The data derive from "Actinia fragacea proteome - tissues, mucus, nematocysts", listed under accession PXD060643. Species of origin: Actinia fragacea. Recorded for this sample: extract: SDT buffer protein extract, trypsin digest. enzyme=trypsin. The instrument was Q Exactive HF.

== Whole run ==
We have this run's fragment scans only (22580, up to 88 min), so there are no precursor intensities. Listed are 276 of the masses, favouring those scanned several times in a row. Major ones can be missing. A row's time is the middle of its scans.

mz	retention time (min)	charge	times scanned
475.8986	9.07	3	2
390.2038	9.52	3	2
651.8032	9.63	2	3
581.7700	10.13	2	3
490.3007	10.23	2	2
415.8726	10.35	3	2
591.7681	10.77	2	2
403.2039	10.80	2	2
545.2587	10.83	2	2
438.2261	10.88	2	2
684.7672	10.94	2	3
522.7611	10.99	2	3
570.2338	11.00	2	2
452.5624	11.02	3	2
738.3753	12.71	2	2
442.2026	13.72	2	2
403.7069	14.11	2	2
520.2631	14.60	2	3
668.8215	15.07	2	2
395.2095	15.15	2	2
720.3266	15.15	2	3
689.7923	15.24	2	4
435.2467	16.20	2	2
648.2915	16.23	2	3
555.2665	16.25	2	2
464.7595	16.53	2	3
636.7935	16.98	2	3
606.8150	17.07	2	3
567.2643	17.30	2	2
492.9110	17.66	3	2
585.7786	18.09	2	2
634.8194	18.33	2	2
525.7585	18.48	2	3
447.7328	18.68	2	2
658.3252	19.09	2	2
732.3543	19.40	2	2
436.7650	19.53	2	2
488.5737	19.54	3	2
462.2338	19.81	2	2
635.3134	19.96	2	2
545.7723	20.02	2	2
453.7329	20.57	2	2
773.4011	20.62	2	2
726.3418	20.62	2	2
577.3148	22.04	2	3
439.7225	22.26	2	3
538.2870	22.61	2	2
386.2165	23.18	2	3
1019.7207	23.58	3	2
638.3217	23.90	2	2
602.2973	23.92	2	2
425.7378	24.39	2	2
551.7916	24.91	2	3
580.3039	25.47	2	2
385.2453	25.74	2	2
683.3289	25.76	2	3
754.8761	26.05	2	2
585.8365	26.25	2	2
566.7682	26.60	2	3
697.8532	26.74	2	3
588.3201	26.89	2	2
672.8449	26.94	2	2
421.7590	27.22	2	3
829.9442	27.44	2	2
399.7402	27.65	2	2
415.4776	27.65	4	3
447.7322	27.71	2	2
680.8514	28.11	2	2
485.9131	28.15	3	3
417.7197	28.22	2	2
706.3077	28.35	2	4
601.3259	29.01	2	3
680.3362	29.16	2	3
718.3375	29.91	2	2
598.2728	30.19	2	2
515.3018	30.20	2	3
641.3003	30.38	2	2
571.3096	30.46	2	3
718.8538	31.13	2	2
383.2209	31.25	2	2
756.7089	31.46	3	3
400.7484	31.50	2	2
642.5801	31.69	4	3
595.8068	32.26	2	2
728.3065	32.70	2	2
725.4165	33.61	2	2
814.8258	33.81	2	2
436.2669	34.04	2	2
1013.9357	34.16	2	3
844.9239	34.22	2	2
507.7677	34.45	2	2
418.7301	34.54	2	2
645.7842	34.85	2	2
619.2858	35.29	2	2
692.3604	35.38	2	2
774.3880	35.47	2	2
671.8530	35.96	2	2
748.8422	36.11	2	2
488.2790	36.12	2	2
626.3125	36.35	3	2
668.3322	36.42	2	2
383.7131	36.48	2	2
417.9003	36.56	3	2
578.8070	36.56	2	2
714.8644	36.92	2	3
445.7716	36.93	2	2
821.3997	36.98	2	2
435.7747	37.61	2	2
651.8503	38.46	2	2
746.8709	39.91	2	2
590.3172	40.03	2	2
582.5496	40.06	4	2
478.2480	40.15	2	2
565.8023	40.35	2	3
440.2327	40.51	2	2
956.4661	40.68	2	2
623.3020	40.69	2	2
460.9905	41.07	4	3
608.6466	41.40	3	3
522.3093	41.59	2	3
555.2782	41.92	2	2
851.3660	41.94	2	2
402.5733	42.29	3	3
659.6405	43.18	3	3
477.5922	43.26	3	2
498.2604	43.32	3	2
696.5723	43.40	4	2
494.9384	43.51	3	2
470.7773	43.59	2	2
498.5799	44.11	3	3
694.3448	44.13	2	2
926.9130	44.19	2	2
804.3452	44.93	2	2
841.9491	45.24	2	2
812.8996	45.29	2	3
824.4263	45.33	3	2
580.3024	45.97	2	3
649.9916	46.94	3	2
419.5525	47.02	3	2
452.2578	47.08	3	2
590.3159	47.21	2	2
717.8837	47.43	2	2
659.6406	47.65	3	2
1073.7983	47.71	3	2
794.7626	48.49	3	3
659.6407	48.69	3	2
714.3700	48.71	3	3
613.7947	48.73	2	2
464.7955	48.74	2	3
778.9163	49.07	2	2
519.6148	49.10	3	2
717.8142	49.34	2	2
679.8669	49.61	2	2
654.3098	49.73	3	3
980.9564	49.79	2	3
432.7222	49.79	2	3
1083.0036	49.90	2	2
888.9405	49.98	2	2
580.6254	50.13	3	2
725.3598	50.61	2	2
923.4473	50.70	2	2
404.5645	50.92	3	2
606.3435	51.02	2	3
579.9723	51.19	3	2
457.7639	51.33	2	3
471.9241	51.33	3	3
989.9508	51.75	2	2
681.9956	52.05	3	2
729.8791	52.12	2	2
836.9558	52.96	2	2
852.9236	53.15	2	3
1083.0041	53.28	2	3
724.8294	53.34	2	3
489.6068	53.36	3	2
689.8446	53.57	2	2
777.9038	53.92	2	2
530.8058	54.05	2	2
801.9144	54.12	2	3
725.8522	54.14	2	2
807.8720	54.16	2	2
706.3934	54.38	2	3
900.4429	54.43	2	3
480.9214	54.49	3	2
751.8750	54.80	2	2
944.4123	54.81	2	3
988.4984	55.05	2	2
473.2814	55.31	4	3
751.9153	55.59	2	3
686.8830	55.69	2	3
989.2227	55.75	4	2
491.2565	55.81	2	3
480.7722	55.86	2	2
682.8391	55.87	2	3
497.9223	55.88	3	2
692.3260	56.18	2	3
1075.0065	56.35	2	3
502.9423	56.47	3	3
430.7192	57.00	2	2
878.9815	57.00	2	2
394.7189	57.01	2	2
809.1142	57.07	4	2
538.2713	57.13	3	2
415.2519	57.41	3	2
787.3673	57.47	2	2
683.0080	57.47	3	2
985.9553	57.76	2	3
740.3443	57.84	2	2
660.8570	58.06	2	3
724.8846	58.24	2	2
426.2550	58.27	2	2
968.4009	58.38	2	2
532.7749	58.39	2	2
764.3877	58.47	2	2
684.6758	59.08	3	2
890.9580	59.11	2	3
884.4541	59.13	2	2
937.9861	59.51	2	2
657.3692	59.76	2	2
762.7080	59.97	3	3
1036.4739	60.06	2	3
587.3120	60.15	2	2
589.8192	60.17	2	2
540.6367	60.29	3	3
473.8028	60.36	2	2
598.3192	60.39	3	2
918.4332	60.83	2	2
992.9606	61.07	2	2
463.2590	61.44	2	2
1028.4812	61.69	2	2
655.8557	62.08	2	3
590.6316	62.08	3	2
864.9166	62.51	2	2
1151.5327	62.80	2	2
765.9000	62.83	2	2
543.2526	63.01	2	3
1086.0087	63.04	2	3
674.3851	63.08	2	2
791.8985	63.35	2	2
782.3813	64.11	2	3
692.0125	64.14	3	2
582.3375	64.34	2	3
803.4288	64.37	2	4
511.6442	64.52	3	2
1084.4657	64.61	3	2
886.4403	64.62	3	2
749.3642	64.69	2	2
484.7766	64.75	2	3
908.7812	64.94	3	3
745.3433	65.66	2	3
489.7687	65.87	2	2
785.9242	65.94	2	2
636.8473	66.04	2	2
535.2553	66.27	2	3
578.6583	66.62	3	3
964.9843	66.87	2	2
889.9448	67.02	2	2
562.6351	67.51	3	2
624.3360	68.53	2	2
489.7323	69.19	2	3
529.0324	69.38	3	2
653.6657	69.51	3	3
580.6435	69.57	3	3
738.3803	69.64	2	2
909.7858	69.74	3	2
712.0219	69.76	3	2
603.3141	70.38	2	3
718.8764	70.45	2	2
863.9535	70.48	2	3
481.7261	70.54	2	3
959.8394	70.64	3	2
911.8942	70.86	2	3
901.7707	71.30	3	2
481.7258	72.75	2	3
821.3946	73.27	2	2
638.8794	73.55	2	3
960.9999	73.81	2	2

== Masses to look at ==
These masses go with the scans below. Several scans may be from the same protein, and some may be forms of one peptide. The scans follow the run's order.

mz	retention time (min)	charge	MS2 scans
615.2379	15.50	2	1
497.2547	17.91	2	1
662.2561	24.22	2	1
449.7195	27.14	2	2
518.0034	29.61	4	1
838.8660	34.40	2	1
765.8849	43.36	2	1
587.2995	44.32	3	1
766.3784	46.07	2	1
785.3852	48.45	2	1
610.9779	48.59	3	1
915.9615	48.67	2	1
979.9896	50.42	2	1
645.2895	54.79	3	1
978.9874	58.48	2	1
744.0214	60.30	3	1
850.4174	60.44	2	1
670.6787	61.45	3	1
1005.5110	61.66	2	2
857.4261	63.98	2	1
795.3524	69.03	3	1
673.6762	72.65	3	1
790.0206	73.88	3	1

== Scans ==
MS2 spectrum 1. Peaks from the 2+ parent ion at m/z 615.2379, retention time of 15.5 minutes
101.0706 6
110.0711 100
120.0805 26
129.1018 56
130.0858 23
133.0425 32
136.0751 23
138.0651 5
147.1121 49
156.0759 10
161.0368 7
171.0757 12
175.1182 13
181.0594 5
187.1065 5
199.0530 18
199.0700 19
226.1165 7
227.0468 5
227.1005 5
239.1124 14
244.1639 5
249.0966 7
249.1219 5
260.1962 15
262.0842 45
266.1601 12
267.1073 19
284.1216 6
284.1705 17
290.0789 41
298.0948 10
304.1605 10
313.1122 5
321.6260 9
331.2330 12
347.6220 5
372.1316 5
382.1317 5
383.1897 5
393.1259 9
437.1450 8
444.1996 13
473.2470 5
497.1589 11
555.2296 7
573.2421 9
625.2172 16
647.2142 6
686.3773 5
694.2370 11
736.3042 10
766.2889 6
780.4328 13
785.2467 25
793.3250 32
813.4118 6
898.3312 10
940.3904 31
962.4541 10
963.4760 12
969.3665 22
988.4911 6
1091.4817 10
Likeliest peptide: C(+57.02)EFGYEC(+57.02)HK
Probability: 99%
Peak identities:
imm H: 110.0711
y1-H2O: 129.1018
y1: 147.1121
a2: 262.0842
b2: 290.0789
a1: 133.0425
y6: 793.3250
y7: 940.3904
imm F: 120.0805
imm Y: 136.0751
y1-NH3: 130.0858
y2: 284.1705
y3: 444.1996
y2-H2O: 266.1601
y5: 736.3042
int(C(+57.02)H): 298.0948
y4: 573.2421
b3: 437.1450
y4-H2O: 555.2296

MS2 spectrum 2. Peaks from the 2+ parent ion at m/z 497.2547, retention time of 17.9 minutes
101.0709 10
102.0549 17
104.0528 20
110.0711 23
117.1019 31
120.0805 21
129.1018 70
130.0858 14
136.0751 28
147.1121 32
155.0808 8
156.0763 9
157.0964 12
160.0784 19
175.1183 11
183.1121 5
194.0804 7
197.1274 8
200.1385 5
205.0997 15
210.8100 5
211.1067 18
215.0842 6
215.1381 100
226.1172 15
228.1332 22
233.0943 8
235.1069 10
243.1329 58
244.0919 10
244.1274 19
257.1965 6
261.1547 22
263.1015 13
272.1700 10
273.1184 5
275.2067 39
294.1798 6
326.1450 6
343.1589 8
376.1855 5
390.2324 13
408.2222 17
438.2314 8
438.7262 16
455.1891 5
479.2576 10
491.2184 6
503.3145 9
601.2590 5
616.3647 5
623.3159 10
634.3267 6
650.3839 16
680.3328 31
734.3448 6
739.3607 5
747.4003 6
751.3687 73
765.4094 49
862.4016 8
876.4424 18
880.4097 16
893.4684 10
Likeliest peptide: LEAGGSAFNK
Probability: 99%
Peak identities:
a2: 215.1381
y8: 751.3687
y1-H2O: 129.1018
b2: 243.1329
y1: 147.1121
y7: 680.3328
y2: 261.1547
imm F: 120.0805
y2-NH3: 244.1274
y3: 408.2222
imm E: 102.0549
y9: 880.4097
y1-NH3: 130.0858
y6: 623.3159
y4: 479.2576
y9-H2O: 862.4016
y8-NH3: 734.3448
int(AGGS): 273.1184
y8^2: 376.1855

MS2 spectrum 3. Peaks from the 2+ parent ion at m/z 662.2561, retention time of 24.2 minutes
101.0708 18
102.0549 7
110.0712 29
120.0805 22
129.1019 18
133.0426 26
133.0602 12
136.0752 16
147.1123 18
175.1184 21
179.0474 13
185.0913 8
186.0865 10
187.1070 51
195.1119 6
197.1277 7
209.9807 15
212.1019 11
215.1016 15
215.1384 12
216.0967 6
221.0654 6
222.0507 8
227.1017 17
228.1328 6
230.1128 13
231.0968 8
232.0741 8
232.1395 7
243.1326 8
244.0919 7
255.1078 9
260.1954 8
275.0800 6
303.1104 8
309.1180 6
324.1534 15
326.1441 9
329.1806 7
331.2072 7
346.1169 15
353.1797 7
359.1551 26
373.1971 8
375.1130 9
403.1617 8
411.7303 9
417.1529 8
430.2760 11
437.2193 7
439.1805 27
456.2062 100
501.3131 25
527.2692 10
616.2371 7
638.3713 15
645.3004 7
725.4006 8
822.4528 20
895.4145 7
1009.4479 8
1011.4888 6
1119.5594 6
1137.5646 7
Likeliest peptide: ANC(+57.02)AAGYC(+57.02)PPEN
Probability: 99%
Peak identities:
y4: 456.2062
y4-NH3: 439.1805
y3: 359.1551
imm C(cam): 133.0426
imm Y: 136.0752
int(PPE): 324.1534
b3: 346.1169
y1: 133.0602
b2: 186.0865
b4: 417.1529
int(C(+57.02)AA): 303.1104
y5: 616.2371
y2-H2O: 244.0919
imm E: 102.0549

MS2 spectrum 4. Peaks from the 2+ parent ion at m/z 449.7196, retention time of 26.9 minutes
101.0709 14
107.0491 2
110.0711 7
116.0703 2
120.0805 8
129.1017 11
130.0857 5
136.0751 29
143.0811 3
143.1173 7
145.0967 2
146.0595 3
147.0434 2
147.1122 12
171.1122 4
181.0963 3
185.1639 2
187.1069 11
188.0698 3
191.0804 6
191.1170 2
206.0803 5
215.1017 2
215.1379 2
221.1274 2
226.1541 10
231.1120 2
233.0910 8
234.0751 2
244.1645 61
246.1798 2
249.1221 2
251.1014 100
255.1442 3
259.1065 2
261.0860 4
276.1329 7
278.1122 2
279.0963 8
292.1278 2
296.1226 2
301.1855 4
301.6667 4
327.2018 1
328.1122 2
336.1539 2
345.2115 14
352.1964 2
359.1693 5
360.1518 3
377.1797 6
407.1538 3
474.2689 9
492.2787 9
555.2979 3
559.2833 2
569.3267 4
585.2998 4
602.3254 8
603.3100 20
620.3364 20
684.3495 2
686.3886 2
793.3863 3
Likeliest peptide: DYQFTPK
Probability: 99%
Peak identities:
a2: 251.1014
y2: 244.1645
imm Y: 136.0751
y5-NH3: 603.3100
y5: 620.3364
imm Q: 101.0709
y3: 345.2115
y1: 147.1122
y1-H2O: 129.1017
y2-H2O: 226.1541
y4: 492.2787
y4-H2O: 474.2689
b2: 279.0963
y5-H2O: 602.3254
imm F: 120.0805
int(QF): 276.1329
int(QFT): 377.1797
y1-NH3: 130.0857
int(QFT-H2O): 359.1693
y5-H2O^2: 301.6667
b2-H2O: 261.0860
b3: 407.1538
int(YQ): 292.1278
int(FT-H2O): 231.1120
int(FT-CO): 221.1274
int(FT): 249.1221
y3-H2O: 327.2018

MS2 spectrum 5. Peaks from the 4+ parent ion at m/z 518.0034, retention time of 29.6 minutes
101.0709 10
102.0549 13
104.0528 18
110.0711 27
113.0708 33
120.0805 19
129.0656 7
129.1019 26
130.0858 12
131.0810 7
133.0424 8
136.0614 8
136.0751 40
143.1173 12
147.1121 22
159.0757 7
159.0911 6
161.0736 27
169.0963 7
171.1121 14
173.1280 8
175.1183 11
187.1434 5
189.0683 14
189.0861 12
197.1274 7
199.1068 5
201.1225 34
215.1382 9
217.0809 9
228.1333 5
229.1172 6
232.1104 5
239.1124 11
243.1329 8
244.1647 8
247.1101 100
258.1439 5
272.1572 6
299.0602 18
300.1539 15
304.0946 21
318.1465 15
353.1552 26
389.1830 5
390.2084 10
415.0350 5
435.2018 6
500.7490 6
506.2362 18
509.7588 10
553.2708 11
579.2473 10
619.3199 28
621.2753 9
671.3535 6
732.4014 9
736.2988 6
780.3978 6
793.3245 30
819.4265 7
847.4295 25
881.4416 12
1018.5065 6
Likeliest peptide: HTNPEMLEVHTQVYGTGR
Probability: 99%
Peak identities:
imm Y: 136.0751
imm H: 110.0711
b3: 353.1552
imm M: 104.0528
b13^3: 506.2362
imm E: 102.0549
y8: 881.4416
b2: 239.1124
y1: 175.1183
y5: 553.2708
imm Q: 101.0709
y9^2: 509.7588
b5: 579.2473
y4: 390.2084
y12-H2O^2: 671.3535
y9-H2O^2: 500.7490
y7: 780.3978
y9: 1018.5065

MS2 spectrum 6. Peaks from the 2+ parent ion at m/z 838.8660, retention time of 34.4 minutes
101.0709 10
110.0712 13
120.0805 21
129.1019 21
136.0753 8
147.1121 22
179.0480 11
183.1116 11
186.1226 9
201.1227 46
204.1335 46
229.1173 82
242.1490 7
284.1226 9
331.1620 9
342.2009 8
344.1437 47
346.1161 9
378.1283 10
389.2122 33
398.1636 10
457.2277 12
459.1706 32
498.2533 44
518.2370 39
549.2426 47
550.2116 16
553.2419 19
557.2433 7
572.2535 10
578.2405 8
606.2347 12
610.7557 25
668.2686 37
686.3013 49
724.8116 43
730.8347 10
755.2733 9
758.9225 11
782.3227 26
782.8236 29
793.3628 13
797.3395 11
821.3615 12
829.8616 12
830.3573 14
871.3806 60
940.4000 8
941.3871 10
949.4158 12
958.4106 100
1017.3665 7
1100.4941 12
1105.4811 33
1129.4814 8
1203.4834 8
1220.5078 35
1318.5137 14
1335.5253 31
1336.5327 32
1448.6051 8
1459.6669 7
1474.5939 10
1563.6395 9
Likeliest peptide: IDLDDFSGQHC(+57.02)GQGK
Probability: 99%
Peak identities:
y9: 958.4106
b2: 229.1173
y8: 871.3806
y6: 686.3013
int(DLD): 344.1437
y5: 549.2426
a2: 201.1227
y2: 204.1335
y13^2: 724.8116
y12^2: 668.2686
y11: 1220.5078
y4: 389.2122
y10: 1105.4811
int(DLDD): 459.1706
y12 isotope: 1336.5327
y12: 1335.5253
y14^2 isotope: 782.8236
y14^2: 782.3227
y11^2: 610.7557
y1: 147.1121
imm F: 120.0805
y1-H2O: 129.1019
y10^2: 553.2419
p-NH3^2: 830.3573
y12-NH3: 1318.5137
imm H: 110.0712
p-H2O^2: 829.8616
b4: 457.2277
y7-NH3: 797.3395
b5: 572.2535
imm Q: 101.0709
int(DDF): 378.1283
y9-NH3: 941.3871
y14: 1563.6395
y2-H2O: 186.1226
int(C(+57.02)GQ): 346.1161
y11-NH3: 1203.4834
y13: 1448.6051
y9-H2O: 940.4000
b3: 342.2009

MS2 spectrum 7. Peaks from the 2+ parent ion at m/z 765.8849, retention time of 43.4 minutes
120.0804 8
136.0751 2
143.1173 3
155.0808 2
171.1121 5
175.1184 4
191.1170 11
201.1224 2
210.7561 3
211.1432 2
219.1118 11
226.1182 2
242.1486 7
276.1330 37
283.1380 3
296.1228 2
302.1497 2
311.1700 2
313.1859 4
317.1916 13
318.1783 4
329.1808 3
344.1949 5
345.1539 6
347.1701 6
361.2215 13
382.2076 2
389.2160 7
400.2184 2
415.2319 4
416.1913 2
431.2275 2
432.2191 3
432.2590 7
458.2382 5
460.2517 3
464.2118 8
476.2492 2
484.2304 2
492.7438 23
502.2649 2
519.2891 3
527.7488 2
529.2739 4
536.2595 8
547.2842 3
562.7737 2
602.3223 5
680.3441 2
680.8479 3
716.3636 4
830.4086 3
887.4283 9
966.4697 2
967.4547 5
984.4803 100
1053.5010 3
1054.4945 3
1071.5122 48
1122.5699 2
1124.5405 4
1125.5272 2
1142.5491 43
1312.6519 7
Likeliest peptide: AFGLASPGNNGLDAAR
Probability: 99%
Peak identities:
y10: 984.4803
y11: 1071.5122
y12: 1142.5491
b3: 276.1330
y10^2: 492.7438
y3: 317.1916
a4: 361.2215
a2: 191.1170
b2: 219.1118
y9: 887.4283
imm F: 120.0804
y11^2: 536.2595
b4: 389.2160
a5: 432.2590
y14: 1312.6519
int(GLA): 242.1486
y10-NH3: 967.4547
y6: 602.3223
int(GL): 171.1121
y7: 716.3636
y1: 175.1184
int(FGL): 318.1783
b6-H2O: 529.2739
y12-H2O: 1124.5405
b5: 460.2517
y4: 432.2191
int(GL-CO): 143.1173
y11-NH3: 1054.4945
int(GLAS): 329.1808
y8: 830.4086
a6: 519.2891
b6: 547.2842
y11-H2O: 1053.5010
y12-NH3: 1125.5272
y12-H2O^2: 562.7737
y10-NH3^2: 484.2304
int(PG): 155.0808
y11-NH3^2: 527.7488
y10-H2O: 966.4697

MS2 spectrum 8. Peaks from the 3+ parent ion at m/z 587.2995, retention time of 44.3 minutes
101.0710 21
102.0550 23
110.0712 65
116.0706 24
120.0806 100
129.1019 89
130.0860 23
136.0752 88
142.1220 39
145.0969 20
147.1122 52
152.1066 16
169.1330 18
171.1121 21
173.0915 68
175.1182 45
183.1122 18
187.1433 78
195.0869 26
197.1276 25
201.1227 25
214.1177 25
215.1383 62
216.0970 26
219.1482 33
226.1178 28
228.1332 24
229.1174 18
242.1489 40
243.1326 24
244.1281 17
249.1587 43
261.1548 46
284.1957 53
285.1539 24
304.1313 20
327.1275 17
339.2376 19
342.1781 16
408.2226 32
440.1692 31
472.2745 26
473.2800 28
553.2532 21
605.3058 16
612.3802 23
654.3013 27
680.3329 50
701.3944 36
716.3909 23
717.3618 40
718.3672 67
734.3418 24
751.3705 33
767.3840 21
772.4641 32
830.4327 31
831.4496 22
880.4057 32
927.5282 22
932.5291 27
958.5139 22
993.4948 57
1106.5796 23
Relative to scan 2, the neutral mass is about 766.38 Da heavier. Shared peaks include scan 2's y1, y2, y3, y7, y8 and y9.
Likeliest peptide: LTNMGHILEAGGSAFNK
Probability: 99%
Peak identities:
imm F: 120.0806
y1-H2O: 129.1019
a2: 187.1433
imm H: 110.0712
b2: 215.1383
y10: 993.4948
y1: 147.1122
y7: 680.3329
y2: 261.1548
y8: 751.3705
y9: 880.4057
y3: 408.2226
int(NMGH): 440.1692
b6: 654.3013
int(GSA): 216.0970
b2-H2O: 197.1276
y8-NH3: 734.3418
imm E: 102.0550
y11: 1106.5796
y1-NH3: 130.0860
b7: 767.3840
y2-NH3: 244.1281
y6-H2O: 605.3058

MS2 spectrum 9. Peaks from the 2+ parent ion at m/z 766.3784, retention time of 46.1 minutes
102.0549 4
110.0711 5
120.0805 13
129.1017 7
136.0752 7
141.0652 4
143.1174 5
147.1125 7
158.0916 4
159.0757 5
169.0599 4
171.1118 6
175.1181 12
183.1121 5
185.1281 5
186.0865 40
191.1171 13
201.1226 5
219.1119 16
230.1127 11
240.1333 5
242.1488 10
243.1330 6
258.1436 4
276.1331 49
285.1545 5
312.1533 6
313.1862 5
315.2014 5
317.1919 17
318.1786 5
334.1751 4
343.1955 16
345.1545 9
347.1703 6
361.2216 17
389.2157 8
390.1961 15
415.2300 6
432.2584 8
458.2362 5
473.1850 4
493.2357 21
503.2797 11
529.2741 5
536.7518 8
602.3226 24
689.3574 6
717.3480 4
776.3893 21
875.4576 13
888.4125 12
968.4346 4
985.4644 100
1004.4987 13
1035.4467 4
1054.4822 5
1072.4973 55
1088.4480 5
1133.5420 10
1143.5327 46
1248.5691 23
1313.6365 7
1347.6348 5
Relative to scan 7, this peptide measures about 0.99 Da heavier. Recurring here: that scan's b2, b3, b4, y1, y3 and y6. Moved by the same mass, divided by the ion's charge: that scan's y7 to 717.3480, y9 to 888.4125, y10 to 985.4644, y10^2 to 493.2357, y11 to 1072.4973.
Likeliest peptide: AFGLASPGNN(+0.98)GLDAAR
Probability: 95%
Peak identities:
y10: 985.4644
y11: 1072.4973
b3: 276.1331
y12: 1143.5327
y6: 602.3226
y10^2: 493.2357
a4: 361.2216
y3: 317.1919
b2: 219.1119
imm F: 120.0805
a2: 191.1171
y1: 175.1181
y9: 888.4125
int(GLA): 242.1488
y11^2: 536.7518
b4: 389.2157
y14: 1313.6365
int(GL): 171.1118
int(FGL): 318.1786
int(GL-CO): 143.1174
int(AS): 159.0757
b6-H2O: 529.2741
y11-H2O: 1054.4822
int(LA): 185.1281
y10-NH3: 968.4346
int(AS-H2O): 141.0652
y1-NH3: 158.0916
y7: 717.3480

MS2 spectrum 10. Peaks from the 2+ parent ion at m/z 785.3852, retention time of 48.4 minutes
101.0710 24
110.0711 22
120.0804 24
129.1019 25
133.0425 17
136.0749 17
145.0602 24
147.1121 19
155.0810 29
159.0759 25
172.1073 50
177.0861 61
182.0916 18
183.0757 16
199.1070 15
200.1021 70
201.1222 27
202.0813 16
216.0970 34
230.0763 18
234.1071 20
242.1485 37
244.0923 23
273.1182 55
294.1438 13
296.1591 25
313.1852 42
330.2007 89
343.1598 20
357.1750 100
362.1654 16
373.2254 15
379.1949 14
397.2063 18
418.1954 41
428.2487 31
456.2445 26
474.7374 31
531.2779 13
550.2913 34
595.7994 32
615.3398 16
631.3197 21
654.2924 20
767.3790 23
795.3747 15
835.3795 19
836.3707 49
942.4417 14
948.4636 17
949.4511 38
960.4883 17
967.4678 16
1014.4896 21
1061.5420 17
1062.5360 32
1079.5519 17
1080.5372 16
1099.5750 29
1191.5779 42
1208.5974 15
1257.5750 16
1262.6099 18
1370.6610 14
Likeliest peptide: QALTNMGHILEAGGSA
Probability: 85%
Peak identities:
b2: 200.1021
y2: 177.0861
y4-H2O: 273.1182
a2: 172.1073
b8-NH3: 836.3707
b3: 313.1852
b11-NH3: 1191.5779
b8-H2O^2: 418.1954
b9-NH3: 949.4511
y3-H2O: 216.0970
b10-NH3: 1062.5360
b11-H2O^2: 595.7994
b9-H2O^2: 474.7374
y2-H2O: 159.0759
b3-NH3: 296.1591
int(GS): 145.0602
a1: 101.0710
imm H: 110.0711
b12-H2O^2: 631.3197
y3: 234.1071
b8-H2O: 835.3795
b4-NH3: 397.2063
b2-H2O: 182.0916
b12-NH3: 1262.6099
b10-H2O: 1061.5420
b9-H2O: 948.4636
b10: 1079.5519
y13: 1257.5750
b2-NH3: 183.0757
y5: 362.1654
int(GGS): 202.0813
b11: 1208.5974
y14: 1370.6610
b10-H2O^2: 531.2779

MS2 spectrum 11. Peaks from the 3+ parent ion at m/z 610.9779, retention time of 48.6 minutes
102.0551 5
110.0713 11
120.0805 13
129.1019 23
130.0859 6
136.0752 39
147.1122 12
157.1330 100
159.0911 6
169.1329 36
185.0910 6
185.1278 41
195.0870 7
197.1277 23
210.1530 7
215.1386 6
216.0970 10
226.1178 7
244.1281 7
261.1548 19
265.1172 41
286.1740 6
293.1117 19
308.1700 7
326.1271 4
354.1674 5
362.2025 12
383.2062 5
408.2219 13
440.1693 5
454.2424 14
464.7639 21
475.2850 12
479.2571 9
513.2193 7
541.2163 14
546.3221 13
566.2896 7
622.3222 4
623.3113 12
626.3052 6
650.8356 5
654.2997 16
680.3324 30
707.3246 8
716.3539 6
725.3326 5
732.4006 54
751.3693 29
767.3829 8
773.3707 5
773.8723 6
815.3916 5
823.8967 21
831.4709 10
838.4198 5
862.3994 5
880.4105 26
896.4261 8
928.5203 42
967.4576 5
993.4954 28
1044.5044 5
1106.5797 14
Compared with scan 8, this peptide measures about 71.04 Da heavier. The peaks in common include scan 8's y1, y2, y3, y7, y8, y9, y10 and y11. Shifted by that mass: scan 8's b2 to 286.1740 (b3 here), b6 to 725.3326 (b7 here), b7 to 838.4198 (b8 here).
Likeliest peptide: ALTNMGHILEAGGSAFNK
Probability: 99%
Peak identities:
a2: 157.1330
b2: 185.1278
y7: 680.3324
y8: 751.3693
y10: 993.4954
y9: 880.4105
y1-H2O: 129.1019
int(LT-H2O): 197.1277
y16^2: 823.8967
y2: 261.1548
y11: 1106.5797
imm F: 120.0805
y3: 408.2219
y6: 623.3113
y1: 147.1122
imm H: 110.0713
int(TN): 216.0970
y4: 479.2571
b7-H2O: 707.3246
y2-NH3: 244.1281
int(GHI): 308.1700
int(GH): 195.0870
y5: 566.2896
y1-NH3: 130.0859
b3: 286.1740
y15^2 isotope: 773.8723
int(LT): 215.1386
y14^2: 716.3539
y13^2: 650.8356
y15^2: 773.3707
y16-NH3^2: 815.3916
imm E: 102.0551
y9-H2O: 862.3994
b7-H2O^2: 354.1674
int(NMGH): 440.1693
b8: 838.4198
b7: 725.3326
y12^2: 622.3222
int(MGH): 326.1271

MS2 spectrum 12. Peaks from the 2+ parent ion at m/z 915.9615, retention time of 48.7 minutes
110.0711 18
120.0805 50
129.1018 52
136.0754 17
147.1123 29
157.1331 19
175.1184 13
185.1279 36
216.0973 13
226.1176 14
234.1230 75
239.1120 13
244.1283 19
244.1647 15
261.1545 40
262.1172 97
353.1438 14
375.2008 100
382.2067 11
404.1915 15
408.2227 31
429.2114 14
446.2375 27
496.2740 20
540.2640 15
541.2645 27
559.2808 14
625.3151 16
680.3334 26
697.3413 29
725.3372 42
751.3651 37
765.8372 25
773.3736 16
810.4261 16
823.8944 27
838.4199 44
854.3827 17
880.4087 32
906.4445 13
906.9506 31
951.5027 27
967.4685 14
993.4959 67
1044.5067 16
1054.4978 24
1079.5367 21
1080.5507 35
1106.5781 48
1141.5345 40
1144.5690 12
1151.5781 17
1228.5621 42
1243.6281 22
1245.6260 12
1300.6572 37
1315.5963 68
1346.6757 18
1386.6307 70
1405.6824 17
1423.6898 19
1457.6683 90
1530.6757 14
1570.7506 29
The same neutral mass as scan 11, at another charge and at about the same time. The peaks in common include that scan's y3, y7, y8, y9, y10, y11, y15^2 and y16^2.
Likeliest peptide: ALTNMGHILEAGGSAFNK
Probability: 99%
Peak identities:
int(FN): 262.1172
int(FN-CO): 234.1230
y10: 993.4959
y1-H2O: 129.1018
imm F: 120.0805
y11: 1106.5781
b8: 838.4199
b7: 725.3372
y2: 261.1545
y13: 1300.6572
y8: 751.3651
b2: 185.1279
b10: 1080.5507
y9: 880.4087
y3: 408.2227
p-H2O^2: 906.9506
b16: 1570.7506
a7: 697.3413
y1: 147.1123
y16^2: 823.8944
b9: 951.5027
y7: 680.3334
y12: 1243.6281
y2-NH3: 244.1283
b15: 1423.6898
a2: 157.1331
imm H: 110.0711
b11: 1151.5781
b15-H2O: 1405.6824
a8: 810.4261
y15^2: 773.3736
int(TN): 216.0973
b4-H2O: 382.2067

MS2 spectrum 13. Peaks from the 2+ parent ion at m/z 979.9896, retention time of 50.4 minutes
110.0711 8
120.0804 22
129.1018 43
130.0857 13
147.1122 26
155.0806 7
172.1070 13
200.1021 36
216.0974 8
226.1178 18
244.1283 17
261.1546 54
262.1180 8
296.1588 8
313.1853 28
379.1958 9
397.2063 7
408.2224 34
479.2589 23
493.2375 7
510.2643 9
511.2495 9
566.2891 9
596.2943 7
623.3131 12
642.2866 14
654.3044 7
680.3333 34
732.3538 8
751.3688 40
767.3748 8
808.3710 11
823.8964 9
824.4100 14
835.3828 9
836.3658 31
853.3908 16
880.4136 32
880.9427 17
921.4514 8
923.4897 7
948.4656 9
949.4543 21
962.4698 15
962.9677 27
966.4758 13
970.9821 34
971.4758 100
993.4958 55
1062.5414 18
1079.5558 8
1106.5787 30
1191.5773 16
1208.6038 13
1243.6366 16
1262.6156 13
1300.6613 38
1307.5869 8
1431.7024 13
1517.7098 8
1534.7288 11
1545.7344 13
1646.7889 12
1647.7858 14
Against scan 11, the neutral mass is about 128.05 Da heavier. Recurring here: scan 11's y5, y6, y7, y8, y9, y10, y11 and y16^2. Shifted by that mass: scan 11's b2 to 313.1853 (b3 here), b7 to 853.3908 (b8 here), b8 to 966.4758 (b9 here).
Likeliest peptide: QALTNMGHILEAGGSAFNK
Probability: 99%
Peak identities:
p-NH3^2: 971.4758
y10: 993.4958
y2: 261.1546
y1-H2O: 129.1018
y8: 751.3688
y13: 1300.6613
b2: 200.1021
y7: 680.3333
p-H2O^2: 970.9821
y3: 408.2224
y9: 880.4136
b8-NH3: 836.3658
y11: 1106.5787
b3: 313.1853
y1: 147.1122
y4: 479.2589
imm F: 120.0804
b9-NH3: 949.4543
b10-NH3: 1062.5414
y2-NH3: 244.1283
b11-NH3: 1191.5773
y12: 1243.6366
b8: 853.3908
b6-NH3: 642.2866
y16 isotope: 1647.7858
b9: 966.4758
b11: 1208.6038
y14: 1431.7024
y15: 1545.7344
b12-NH3: 1262.6156
a2: 172.1070
y1-NH3: 130.0857
y16: 1646.7889
y6: 623.3131
b16-NH3: 1534.7288
b5-H2O: 510.2643
y5: 566.2891
b9-H2O: 948.4656
y16^2: 823.8964
b5-NH3: 511.2495
b8-H2O: 835.3828
b16-H2O^2: 767.3748
b15-NH3^2: 732.3538
b3-NH3: 296.1588
int(TN): 216.0974
b10: 1079.5558
imm H: 110.0711
int(FN): 262.1180
b11-NH3^2: 596.2943
b4-NH3: 397.2063

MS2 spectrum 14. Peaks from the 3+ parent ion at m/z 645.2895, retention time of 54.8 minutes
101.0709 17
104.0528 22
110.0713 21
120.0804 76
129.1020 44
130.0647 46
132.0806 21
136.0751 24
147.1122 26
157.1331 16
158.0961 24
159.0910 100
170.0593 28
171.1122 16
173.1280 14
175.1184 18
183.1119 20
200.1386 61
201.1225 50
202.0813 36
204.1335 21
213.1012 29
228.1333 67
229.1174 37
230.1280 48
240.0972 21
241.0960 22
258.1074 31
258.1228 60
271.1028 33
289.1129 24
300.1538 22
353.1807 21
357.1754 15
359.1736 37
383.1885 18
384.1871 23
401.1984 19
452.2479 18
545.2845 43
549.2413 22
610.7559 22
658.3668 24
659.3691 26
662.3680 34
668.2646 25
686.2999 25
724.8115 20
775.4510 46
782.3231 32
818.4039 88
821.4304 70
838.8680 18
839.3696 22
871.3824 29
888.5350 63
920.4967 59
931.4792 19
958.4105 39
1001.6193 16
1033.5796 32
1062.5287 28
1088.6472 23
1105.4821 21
Compared with scan 6, the neutral mass is about 257.13 Da heavier. Recurring here: that scan's y6, y8, y9, y10, y11^2, y12^2, y13^2 and y14^2.
Likeliest peptide: WAIDLDDFSGQHC(+57.02)GQGK
Probability: 99%
Peak identities:
imm W: 159.0910
imm F: 120.0804
b2: 258.1228
a2: 230.1280
y1-H2O: 129.1020
y9: 958.4105
y14^2: 782.3231
y8: 871.3824
y1: 147.1122
y12^2: 668.2646
y6: 686.2999
y5: 549.2413
y15^2 isotope: 839.3696
int(AID): 300.1538
y11^2: 610.7559
y2: 204.1335
y10: 1105.4821
imm H: 110.0713
y13^2: 724.8115
y15^2: 838.8680
imm Q: 101.0709

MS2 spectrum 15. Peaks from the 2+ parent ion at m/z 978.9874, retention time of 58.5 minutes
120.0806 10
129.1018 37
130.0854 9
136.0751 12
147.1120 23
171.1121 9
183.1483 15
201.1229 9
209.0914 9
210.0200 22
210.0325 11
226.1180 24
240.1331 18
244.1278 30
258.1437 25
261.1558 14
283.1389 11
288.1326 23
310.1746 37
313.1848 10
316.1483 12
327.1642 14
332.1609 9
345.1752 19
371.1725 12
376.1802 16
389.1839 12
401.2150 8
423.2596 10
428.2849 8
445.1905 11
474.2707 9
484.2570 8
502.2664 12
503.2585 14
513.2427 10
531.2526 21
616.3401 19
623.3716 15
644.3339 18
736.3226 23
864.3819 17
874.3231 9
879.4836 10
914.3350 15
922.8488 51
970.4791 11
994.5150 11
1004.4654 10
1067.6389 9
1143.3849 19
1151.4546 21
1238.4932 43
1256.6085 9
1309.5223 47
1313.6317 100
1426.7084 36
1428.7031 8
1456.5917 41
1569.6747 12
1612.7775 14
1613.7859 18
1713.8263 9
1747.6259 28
Likeliest peptide: DKTWIGFDDQQSLIYK
Probability: 99%
Peak identities:
y11: 1313.6317
y2: 310.1746
y1-H2O: 129.1018
y12: 1426.7084
b2: 244.1278
b2-H2O: 226.1180
y1: 147.1120
b4: 531.2526
b3: 345.1752
a5: 616.3401
y13 isotope: 1613.7859
b5: 644.3339
y5: 623.3716
y13: 1612.7775
a4: 503.2585
b3-H2O: 327.1642
imm Y: 136.0751
p-NH3^2: 970.4791
y8: 994.5150
y3: 423.2596
b4-H2O: 513.2427
imm F: 120.0806
y7: 879.4836
y14: 1713.8263
y10: 1256.6085
y1-NH3: 130.0854
int(TWI): 401.2150

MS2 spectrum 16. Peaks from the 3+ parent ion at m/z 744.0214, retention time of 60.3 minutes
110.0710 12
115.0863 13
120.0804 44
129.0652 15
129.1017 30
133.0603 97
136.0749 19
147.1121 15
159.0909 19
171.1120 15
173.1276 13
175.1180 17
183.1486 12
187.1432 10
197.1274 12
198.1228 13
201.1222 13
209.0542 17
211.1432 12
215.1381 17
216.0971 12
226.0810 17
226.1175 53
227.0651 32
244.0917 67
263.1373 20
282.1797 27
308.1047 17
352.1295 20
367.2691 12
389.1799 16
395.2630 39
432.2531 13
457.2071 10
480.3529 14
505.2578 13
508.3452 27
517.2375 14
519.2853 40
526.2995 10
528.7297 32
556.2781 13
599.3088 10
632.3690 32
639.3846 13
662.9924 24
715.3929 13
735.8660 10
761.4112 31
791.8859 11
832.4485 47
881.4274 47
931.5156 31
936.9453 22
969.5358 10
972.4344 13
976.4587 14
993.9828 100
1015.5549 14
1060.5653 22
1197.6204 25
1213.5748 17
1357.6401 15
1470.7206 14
Likeliest peptide: DQPQYQLC(+57.02)HEVAEISGSIR
Probability: 99%
Peak identities:
y17^2: 993.9828
b2: 244.0917
int(QP): 226.1175
y15^2: 881.4274
y8: 832.4485
y5: 519.2853
y6: 632.3690
b2-NH3: 227.0651
y9: 931.5156
y7: 761.4112
y11: 1197.6204
y17^3: 662.9924
y16-NH3^2: 936.9453
y10: 1060.5653
imm Y: 136.0749
y1: 175.1180
b2-H2O: 226.0810
int(PQY): 389.1799
y12: 1357.6401
int(VA): 171.1120
y13: 1470.7206
int(QPQY): 517.2375
int(QP-CO): 198.1228
int(IS): 201.1222
int(IS-CO): 173.1276
y4: 432.2531
a2: 216.0971
imm H: 110.0710
y13^2: 735.8660
y11^2: 599.3088

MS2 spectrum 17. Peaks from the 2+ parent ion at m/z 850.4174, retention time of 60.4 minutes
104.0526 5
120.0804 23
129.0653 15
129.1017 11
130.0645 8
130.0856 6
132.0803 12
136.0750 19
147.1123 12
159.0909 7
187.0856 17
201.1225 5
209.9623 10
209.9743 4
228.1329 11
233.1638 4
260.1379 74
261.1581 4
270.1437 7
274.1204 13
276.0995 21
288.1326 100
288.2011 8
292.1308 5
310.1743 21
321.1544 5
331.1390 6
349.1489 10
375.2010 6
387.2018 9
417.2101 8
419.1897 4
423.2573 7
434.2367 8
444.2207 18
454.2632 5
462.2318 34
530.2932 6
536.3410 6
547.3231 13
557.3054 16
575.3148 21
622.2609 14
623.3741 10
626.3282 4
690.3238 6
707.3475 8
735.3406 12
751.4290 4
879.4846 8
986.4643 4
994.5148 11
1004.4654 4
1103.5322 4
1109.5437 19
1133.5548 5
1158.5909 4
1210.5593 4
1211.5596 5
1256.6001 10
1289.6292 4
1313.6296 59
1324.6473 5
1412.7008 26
Likeliest peptide: TWVGFDDQQSLIYK
Probability: 99%
Peak identities:
b2: 288.1326
a2: 260.1379
y11: 1313.6296
y12: 1412.7008
imm F: 120.0804
y2: 310.1743
y9: 1109.5437
imm Y: 136.0750
b4: 444.2207
y1: 147.1123
y8: 994.5148
y1-H2O: 129.1017
y5: 623.3741
y10: 1256.6001
b3: 387.2018
y7: 879.4846
imm W: 159.0909
y3: 423.2573
y1-NH3: 130.0856
y4: 536.3410
int(SL): 201.1225
y6: 751.4290
int(VGFD): 419.1897

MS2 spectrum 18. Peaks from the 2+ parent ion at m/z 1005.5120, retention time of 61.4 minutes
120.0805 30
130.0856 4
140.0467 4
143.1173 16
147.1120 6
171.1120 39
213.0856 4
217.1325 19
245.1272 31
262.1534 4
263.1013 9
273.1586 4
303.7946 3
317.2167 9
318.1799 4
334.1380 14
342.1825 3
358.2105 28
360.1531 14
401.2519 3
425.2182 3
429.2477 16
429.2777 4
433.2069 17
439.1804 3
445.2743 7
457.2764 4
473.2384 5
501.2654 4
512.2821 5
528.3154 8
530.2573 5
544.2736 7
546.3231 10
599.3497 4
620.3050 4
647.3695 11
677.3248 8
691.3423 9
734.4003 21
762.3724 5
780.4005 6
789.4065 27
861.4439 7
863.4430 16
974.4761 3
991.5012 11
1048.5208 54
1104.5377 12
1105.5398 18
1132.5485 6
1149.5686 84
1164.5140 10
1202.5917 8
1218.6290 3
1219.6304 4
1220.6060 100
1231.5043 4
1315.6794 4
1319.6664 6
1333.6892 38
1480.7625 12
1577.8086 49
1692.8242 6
Likeliest peptide: VAFDPFLATGQESTTQGLK
Probability: 99%
Peak identities:
y12: 1220.6060
y11: 1149.5686
y10: 1048.5208
y15: 1577.8086
b2: 171.1120
y13: 1333.6892
int(PF): 245.1272
imm F: 120.0805
int(PFL): 358.2105
y15^2: 789.4065
y7: 734.4003
int(PF-CO): 217.1325
b4: 433.2069
int(PFLA): 429.2477
y8: 863.4430
a2: 143.1173
int(AFD): 334.1380
int(FDP): 360.1531
y14: 1480.7625
y9: 991.5012
y6: 647.3695
y5: 546.3231
int(FD): 263.1013
y3: 317.2167
y12-H2O: 1202.5917
y5-H2O: 528.3154
b6: 677.3248
b8: 861.4439
y4: 445.2743
y16: 1692.8242
y1: 147.1120
y15-H2O^2: 780.4005
y11-NH3: 1132.5485
int(DPFL): 473.2384
b5: 530.2573
y13-H2O: 1315.6794
int(DP): 213.0856
y1-NH3: 130.0856
b3: 318.1799
y9-NH3: 974.4761

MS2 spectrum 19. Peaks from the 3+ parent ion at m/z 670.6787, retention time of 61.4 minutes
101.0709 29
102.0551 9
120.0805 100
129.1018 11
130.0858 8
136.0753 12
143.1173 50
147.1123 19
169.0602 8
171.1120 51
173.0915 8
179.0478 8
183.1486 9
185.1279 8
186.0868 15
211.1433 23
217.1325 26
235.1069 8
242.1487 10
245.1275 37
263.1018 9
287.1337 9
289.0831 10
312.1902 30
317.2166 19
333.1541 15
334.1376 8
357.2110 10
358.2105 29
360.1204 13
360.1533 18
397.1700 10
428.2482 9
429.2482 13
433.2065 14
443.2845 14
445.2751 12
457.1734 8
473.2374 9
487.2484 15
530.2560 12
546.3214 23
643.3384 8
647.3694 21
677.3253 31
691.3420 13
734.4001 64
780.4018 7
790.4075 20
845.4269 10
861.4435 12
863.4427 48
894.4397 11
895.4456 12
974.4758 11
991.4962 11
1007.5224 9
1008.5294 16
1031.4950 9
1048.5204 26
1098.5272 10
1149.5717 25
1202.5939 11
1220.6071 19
The same neutral mass as scan 18, at another charge and at about the same time. Recurring here: scan 18's y5, y6, y7, y8, y9, y10, y11 and y12.
Likeliest peptide: VAFDPFLATGQESTTQGLK
Probability: 99%
Peak identities:
imm F: 120.0805
y7: 734.4001
b2: 171.1120
a2: 143.1173
y8: 863.4427
int(PF): 245.1275
b6: 677.3253
int(PFL): 358.2105
imm Q: 101.0709
int(PF-CO): 217.1325
y10: 1048.5204
y11: 1149.5717
y5: 546.3214
y6: 647.3694
b7: 790.4075
y3: 317.2166
y1: 147.1123
y12: 1220.6071
int(FDP): 360.1533
int(GQ): 186.0868
y9-H2O^2: 487.2484
b4: 433.2065
int(PFLA): 429.2482
b5: 530.2560
b8: 861.4435
y4: 445.2751
y1-H2O: 129.1018
y9-NH3: 974.4758
y12-H2O: 1202.5939
y9: 991.4962
y8-H2O: 845.4269
int(TGQ): 287.1337
int(DPFL): 473.2374
y4-NH3: 428.2482
y10-NH3: 1031.4950
int(FD): 263.1018
imm E: 102.0551
int(LA): 185.1279
int(AT): 173.0915
int(FD-CO): 235.1069
y1-NH3: 130.0858
int(AFD): 334.1376
y15-H2O^2: 780.4018

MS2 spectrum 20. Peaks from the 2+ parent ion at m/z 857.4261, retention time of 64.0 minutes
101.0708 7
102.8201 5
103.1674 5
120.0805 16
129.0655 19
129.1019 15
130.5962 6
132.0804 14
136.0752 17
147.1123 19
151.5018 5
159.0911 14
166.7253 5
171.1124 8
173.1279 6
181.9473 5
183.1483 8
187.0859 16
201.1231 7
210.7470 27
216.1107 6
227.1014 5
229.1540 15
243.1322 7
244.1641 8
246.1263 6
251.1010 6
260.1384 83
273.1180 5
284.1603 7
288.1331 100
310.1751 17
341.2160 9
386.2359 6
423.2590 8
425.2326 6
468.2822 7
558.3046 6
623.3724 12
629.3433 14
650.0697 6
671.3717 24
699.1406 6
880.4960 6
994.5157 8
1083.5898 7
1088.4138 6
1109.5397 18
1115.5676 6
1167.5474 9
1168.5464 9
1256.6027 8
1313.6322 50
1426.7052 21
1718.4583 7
Against scan 15, this peptide measures about 243.12 Da lighter. Shared peaks include scan 15's y1, y2, y3, y5, y8, y10, y11 and y12. Moved by the same mass: scan 15's b4 to 288.1331 (b2 here).
Likeliest peptide: TWIGFDDQQSLIYK
Probability: 99%
Peak identities:
b2: 288.1331
a2: 260.1384
y11: 1313.6322
y12: 1426.7052
y1: 147.1123
y9: 1109.5397
imm Y: 136.0752
y2: 310.1751
imm F: 120.0805
y1-H2O: 129.1019
imm W: 159.0911
y5: 623.3724
y3: 423.2590
y10: 1256.6027
int(IG): 171.1124
y8: 994.5157
imm Q: 101.0708
int(SL): 201.1231
int(SL-CO): 173.1279

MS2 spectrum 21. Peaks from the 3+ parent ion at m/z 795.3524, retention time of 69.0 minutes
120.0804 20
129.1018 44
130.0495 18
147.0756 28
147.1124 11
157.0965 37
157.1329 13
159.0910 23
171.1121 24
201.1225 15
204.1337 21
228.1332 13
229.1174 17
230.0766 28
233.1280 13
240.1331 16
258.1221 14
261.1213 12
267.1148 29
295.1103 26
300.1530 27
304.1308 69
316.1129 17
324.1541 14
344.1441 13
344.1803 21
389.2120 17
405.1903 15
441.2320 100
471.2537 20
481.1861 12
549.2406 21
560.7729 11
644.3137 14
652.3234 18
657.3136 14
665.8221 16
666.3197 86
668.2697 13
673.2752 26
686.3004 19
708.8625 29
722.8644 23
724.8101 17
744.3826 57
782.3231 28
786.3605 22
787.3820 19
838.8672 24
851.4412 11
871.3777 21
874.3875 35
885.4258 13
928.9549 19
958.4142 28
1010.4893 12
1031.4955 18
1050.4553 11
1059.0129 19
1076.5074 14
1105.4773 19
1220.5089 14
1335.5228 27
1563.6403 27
Relative to scan 14, the neutral mass is about 450.19 Da heavier. The peaks in common include scan 14's y6, y8, y9, y10, y12^2, y13^2, y14^2 and y15^2.
Likeliest peptide: GVM(+15.99)FWAIDLDDFSGQHC(+57.02)GQGK
Probability: 99%
Peak identities:
b3: 304.1308
a2: 129.1018
b2: 157.0965
y16^2: 874.3875
y14^2: 782.3231
y9: 958.4142
y14: 1563.6403
int(AID): 300.1530
y12: 1335.5228
y15^2: 838.8672
imm W: 159.0910
y2: 204.1337
y5: 549.2406
y8: 871.3777
imm F: 120.0804
y6: 686.3004
y10: 1105.4773
b9-H2O: 1031.4955
y13^2: 724.8101
y4: 389.2120
b3-CH4SO: 240.1331
int(FWA): 405.1903
b6-CH4SO: 644.3137
y11: 1220.5089
int(DLD): 344.1441
y12^2: 668.2697
int(M(+15.99)FW): 481.1861
y1: 147.1124

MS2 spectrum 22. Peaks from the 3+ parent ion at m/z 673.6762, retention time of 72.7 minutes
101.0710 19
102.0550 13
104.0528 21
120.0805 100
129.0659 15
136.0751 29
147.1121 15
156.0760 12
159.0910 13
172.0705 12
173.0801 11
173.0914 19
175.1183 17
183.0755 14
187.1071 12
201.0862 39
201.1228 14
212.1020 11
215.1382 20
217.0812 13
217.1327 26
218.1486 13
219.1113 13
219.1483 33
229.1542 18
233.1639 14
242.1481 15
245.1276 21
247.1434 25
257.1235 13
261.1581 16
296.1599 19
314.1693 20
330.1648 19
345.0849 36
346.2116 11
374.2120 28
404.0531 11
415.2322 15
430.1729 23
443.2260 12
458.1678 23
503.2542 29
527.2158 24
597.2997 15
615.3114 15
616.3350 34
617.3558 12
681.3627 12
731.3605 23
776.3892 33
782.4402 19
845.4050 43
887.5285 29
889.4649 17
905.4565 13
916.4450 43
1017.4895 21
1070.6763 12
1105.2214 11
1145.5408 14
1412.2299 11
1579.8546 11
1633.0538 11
Likeliest peptide: EAIFATLQQTANDLEAQR
Probability: 99%
Peak identities:
imm F: 120.0805
y8: 916.4450
y7: 845.4050
b2: 201.0862
y5: 616.3350
y4: 503.2542
y3: 374.2120
y6: 731.3605
y9: 1017.4895
b3: 314.1693
b3-H2O: 296.1599
imm Q: 101.0710
a2: 173.0914
y1: 175.1183
b6-H2O: 615.3114
y10: 1145.5408
b2-H2O: 183.0755
a1: 102.0550
b4-H2O: 443.2260

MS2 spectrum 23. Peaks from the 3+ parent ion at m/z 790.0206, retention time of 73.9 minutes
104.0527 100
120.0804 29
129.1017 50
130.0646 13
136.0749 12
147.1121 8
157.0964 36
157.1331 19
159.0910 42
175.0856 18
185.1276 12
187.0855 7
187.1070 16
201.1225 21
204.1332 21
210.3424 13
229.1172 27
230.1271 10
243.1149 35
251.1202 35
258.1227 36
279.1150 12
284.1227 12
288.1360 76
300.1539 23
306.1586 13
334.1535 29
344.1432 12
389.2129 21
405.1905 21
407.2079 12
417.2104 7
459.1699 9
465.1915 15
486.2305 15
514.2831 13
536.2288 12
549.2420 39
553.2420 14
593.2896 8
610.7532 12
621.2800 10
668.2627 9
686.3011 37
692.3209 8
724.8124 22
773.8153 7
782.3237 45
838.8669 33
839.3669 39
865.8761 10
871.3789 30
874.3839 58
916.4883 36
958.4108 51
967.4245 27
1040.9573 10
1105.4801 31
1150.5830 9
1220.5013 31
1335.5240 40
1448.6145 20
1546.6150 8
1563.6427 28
Against scan 21, the neutral mass is about 16.00 Da lighter. Shared peaks include that scan's y11, y12, y12^2, y13^2, y14, y14^2, y15^2 and y16^2. Shifted by that mass: that scan's b3 to 288.1360.
Likeliest peptide: GVMFWAIDLDDFSGQHC(+57.02)GQGK
Probability: 99%
Peak identities:
imm M: 104.0527
b3: 288.1360
y16^2: 874.3839
y9: 958.4108
a2: 129.1017
y14^2: 782.3237
imm W: 159.0910
y12: 1335.5240
y5: 549.2420
y15^2 isotope: 839.3669
y6: 686.3011
int(WA): 258.1227
b2: 157.0964
int(MF-CO): 251.1202
y15^2: 838.8669
y11: 1220.5013
y10: 1105.4801
y8: 871.3789
imm F: 120.0804
int(FW): 334.1535
y14: 1563.6427
int(ID): 229.1172
y17^2: 967.4245
int(AID): 300.1539
y13^2: 724.8124
y4: 389.2129
y2: 204.1332
int(FWA): 405.1905
int(ID-CO): 201.1225
y13: 1448.6145
int(AI-CO): 157.1331
y2-NH3: 187.1070
int(MFW): 465.1915
int(WAID): 486.2305
y10^2: 553.2420
int(FW-CO): 306.1586
int(MF): 279.1150
int(DLD): 344.1432
y11^2: 610.7532
int(AI): 185.1276
int(MFWA): 536.2288
y16-NH3^2: 865.8761
int(WA-CO): 230.1271
b5: 621.2800
y18^2: 1040.9573
y12^2: 668.2627
int(DLDD): 459.1699
b6: 692.3209
y1: 147.1121
a5: 593.2896
y14-NH3: 1546.6150
y14-NH3^2: 773.8153

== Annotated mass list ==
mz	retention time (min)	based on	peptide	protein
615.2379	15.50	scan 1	C(+57.02)EFGYEC(+57.02)HK	Neurogenic locus Notch protein-like (A0A6P8II06)
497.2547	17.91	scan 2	LEAGGSAFNK	2-iminobutanoate/2-iminopropanoate deaminase-like isoform X2 (A0A6P8HGF7)
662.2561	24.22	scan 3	ANC(+57.02)AAGYC(+57.02)PPEN	Acidic mammalian chitinase-like (A0A6P8IZG9)
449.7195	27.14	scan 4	DYQFTPK	Acidic mammalian chitinase-like (A0A6P8IZG9)
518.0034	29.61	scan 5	HTNPEMLEVHTQVYGTGR	Uncharacterized protein LOC116290232 (A0A6P8H9G2)
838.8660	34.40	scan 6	IDLDDFSGQHC(+57.02)GQGK	Acidic mammalian chitinase-like (A0A6P8IZG9)
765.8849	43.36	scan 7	AFGLASPGNNGLDAAR	Acidic mammalian chitinase-like (A0A6P8IZG9)
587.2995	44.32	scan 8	LTNMGHILEAGGSAFNK	2-iminobutanoate/2-iminopropanoate deaminase-like isoform X2 (A0A6P8HGF7)
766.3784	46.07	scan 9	AFGLASPGNN(+0.98)GLDAAR	Acidic mammalian chitinase-like (A0A6P8IZG9)
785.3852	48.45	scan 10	QALTNMGHILEAGGSA	2-iminobutanoate/2-iminopropanoate deaminase-like isoform X2 (A0A6P8HGF7)
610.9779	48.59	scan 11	ALTNMGHILEAGGSAFNK	2-iminobutanoate/2-iminopropanoate deaminase-like isoform X2 (A0A6P8HGF7)
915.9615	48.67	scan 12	ALTNMGHILEAGGSAFNK	2-iminobutanoate/2-iminopropanoate deaminase-like isoform X2 (A0A6P8HGF7)
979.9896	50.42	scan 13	QALTNMGHILEAGGSAFNK	2-iminobutanoate/2-iminopropanoate deaminase-like isoform X2 (A0A6P8HGF7)
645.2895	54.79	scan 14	WAIDLDDFSGQHC(+57.02)GQGK	Acidic mammalian chitinase-like (A0A6P8IZG9)
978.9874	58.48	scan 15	DKTWIGFDDQQSLIYK	Acidic mammalian chitinase-like (A0A6P8IZG9)
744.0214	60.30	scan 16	DQPQYQLC(+57.02)HEVAEISGSIR	Tektin (A0A6P8IQK1)
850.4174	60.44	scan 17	TWVGFDDQQSLIYK	Acidic mammalian chitinase-like (A0A6P8IZG9)
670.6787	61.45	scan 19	VAFDPFLATGQESTTQGLK	Uncharacterized protein LOC116290232 (A0A6P8H9G2)
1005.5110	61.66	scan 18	VAFDPFLATGQESTTQGLK	Uncharacterized protein LOC116290232 (A0A6P8H9G2)
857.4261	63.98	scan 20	TWIGFDDQQSLIYK	Acidic mammalian chitinase-like (A0A6P8IZG9)
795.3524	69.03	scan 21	GVM(+15.99)FWAIDLDDFSGQHC(+57.02)GQGK	Acidic mammalian chitinase-like (A0A6P8IZG9)
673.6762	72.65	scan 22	EAIFATLQQTANDLEAQR	Tektin (A0A6P8IQK1)
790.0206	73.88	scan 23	GVMFWAIDLDDFSGQHC(+57.02)GQGK	Acidic mammalian chitinase-like (A0A6P8IZG9)

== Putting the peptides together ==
- Scans 2, 8, 10, 11, 12 and 13: 5 peptides of 2-iminobutanoate/2-iminopropanoate deaminase-like isoform X2 (LOC116288938, A0A6P8HGF7, Actinia tenebrosa). These scans cover residues 65-83 of its 143 residues.
- Scans 3, 4, 6, 7, 9, 14, 15, 17, 20, 21 and 23: 9 peptides of Acidic mammalian chitinase-like (LOC116305530, A0A6P8IZG9, Actinia tenebrosa). These scans cover residues 278-300, 338-351, 363-383, 608-623 and 742-753 of its 757 residues.
- Scans 5, 18 and 19: 2 peptides of Uncharacterized protein LOC116290232 (LOC116290232, A0A6P8H9G2, Actinia tenebrosa). These scans cover residues 118-136 and 159-176 of its 236 residues.
- Scans 16 and 22: 2 peptides of Tektin (LOC116303882, A0A6P8IQK1, Actinia tenebrosa). These scans cover residues 241-258 and 332-350 of its 485 residues.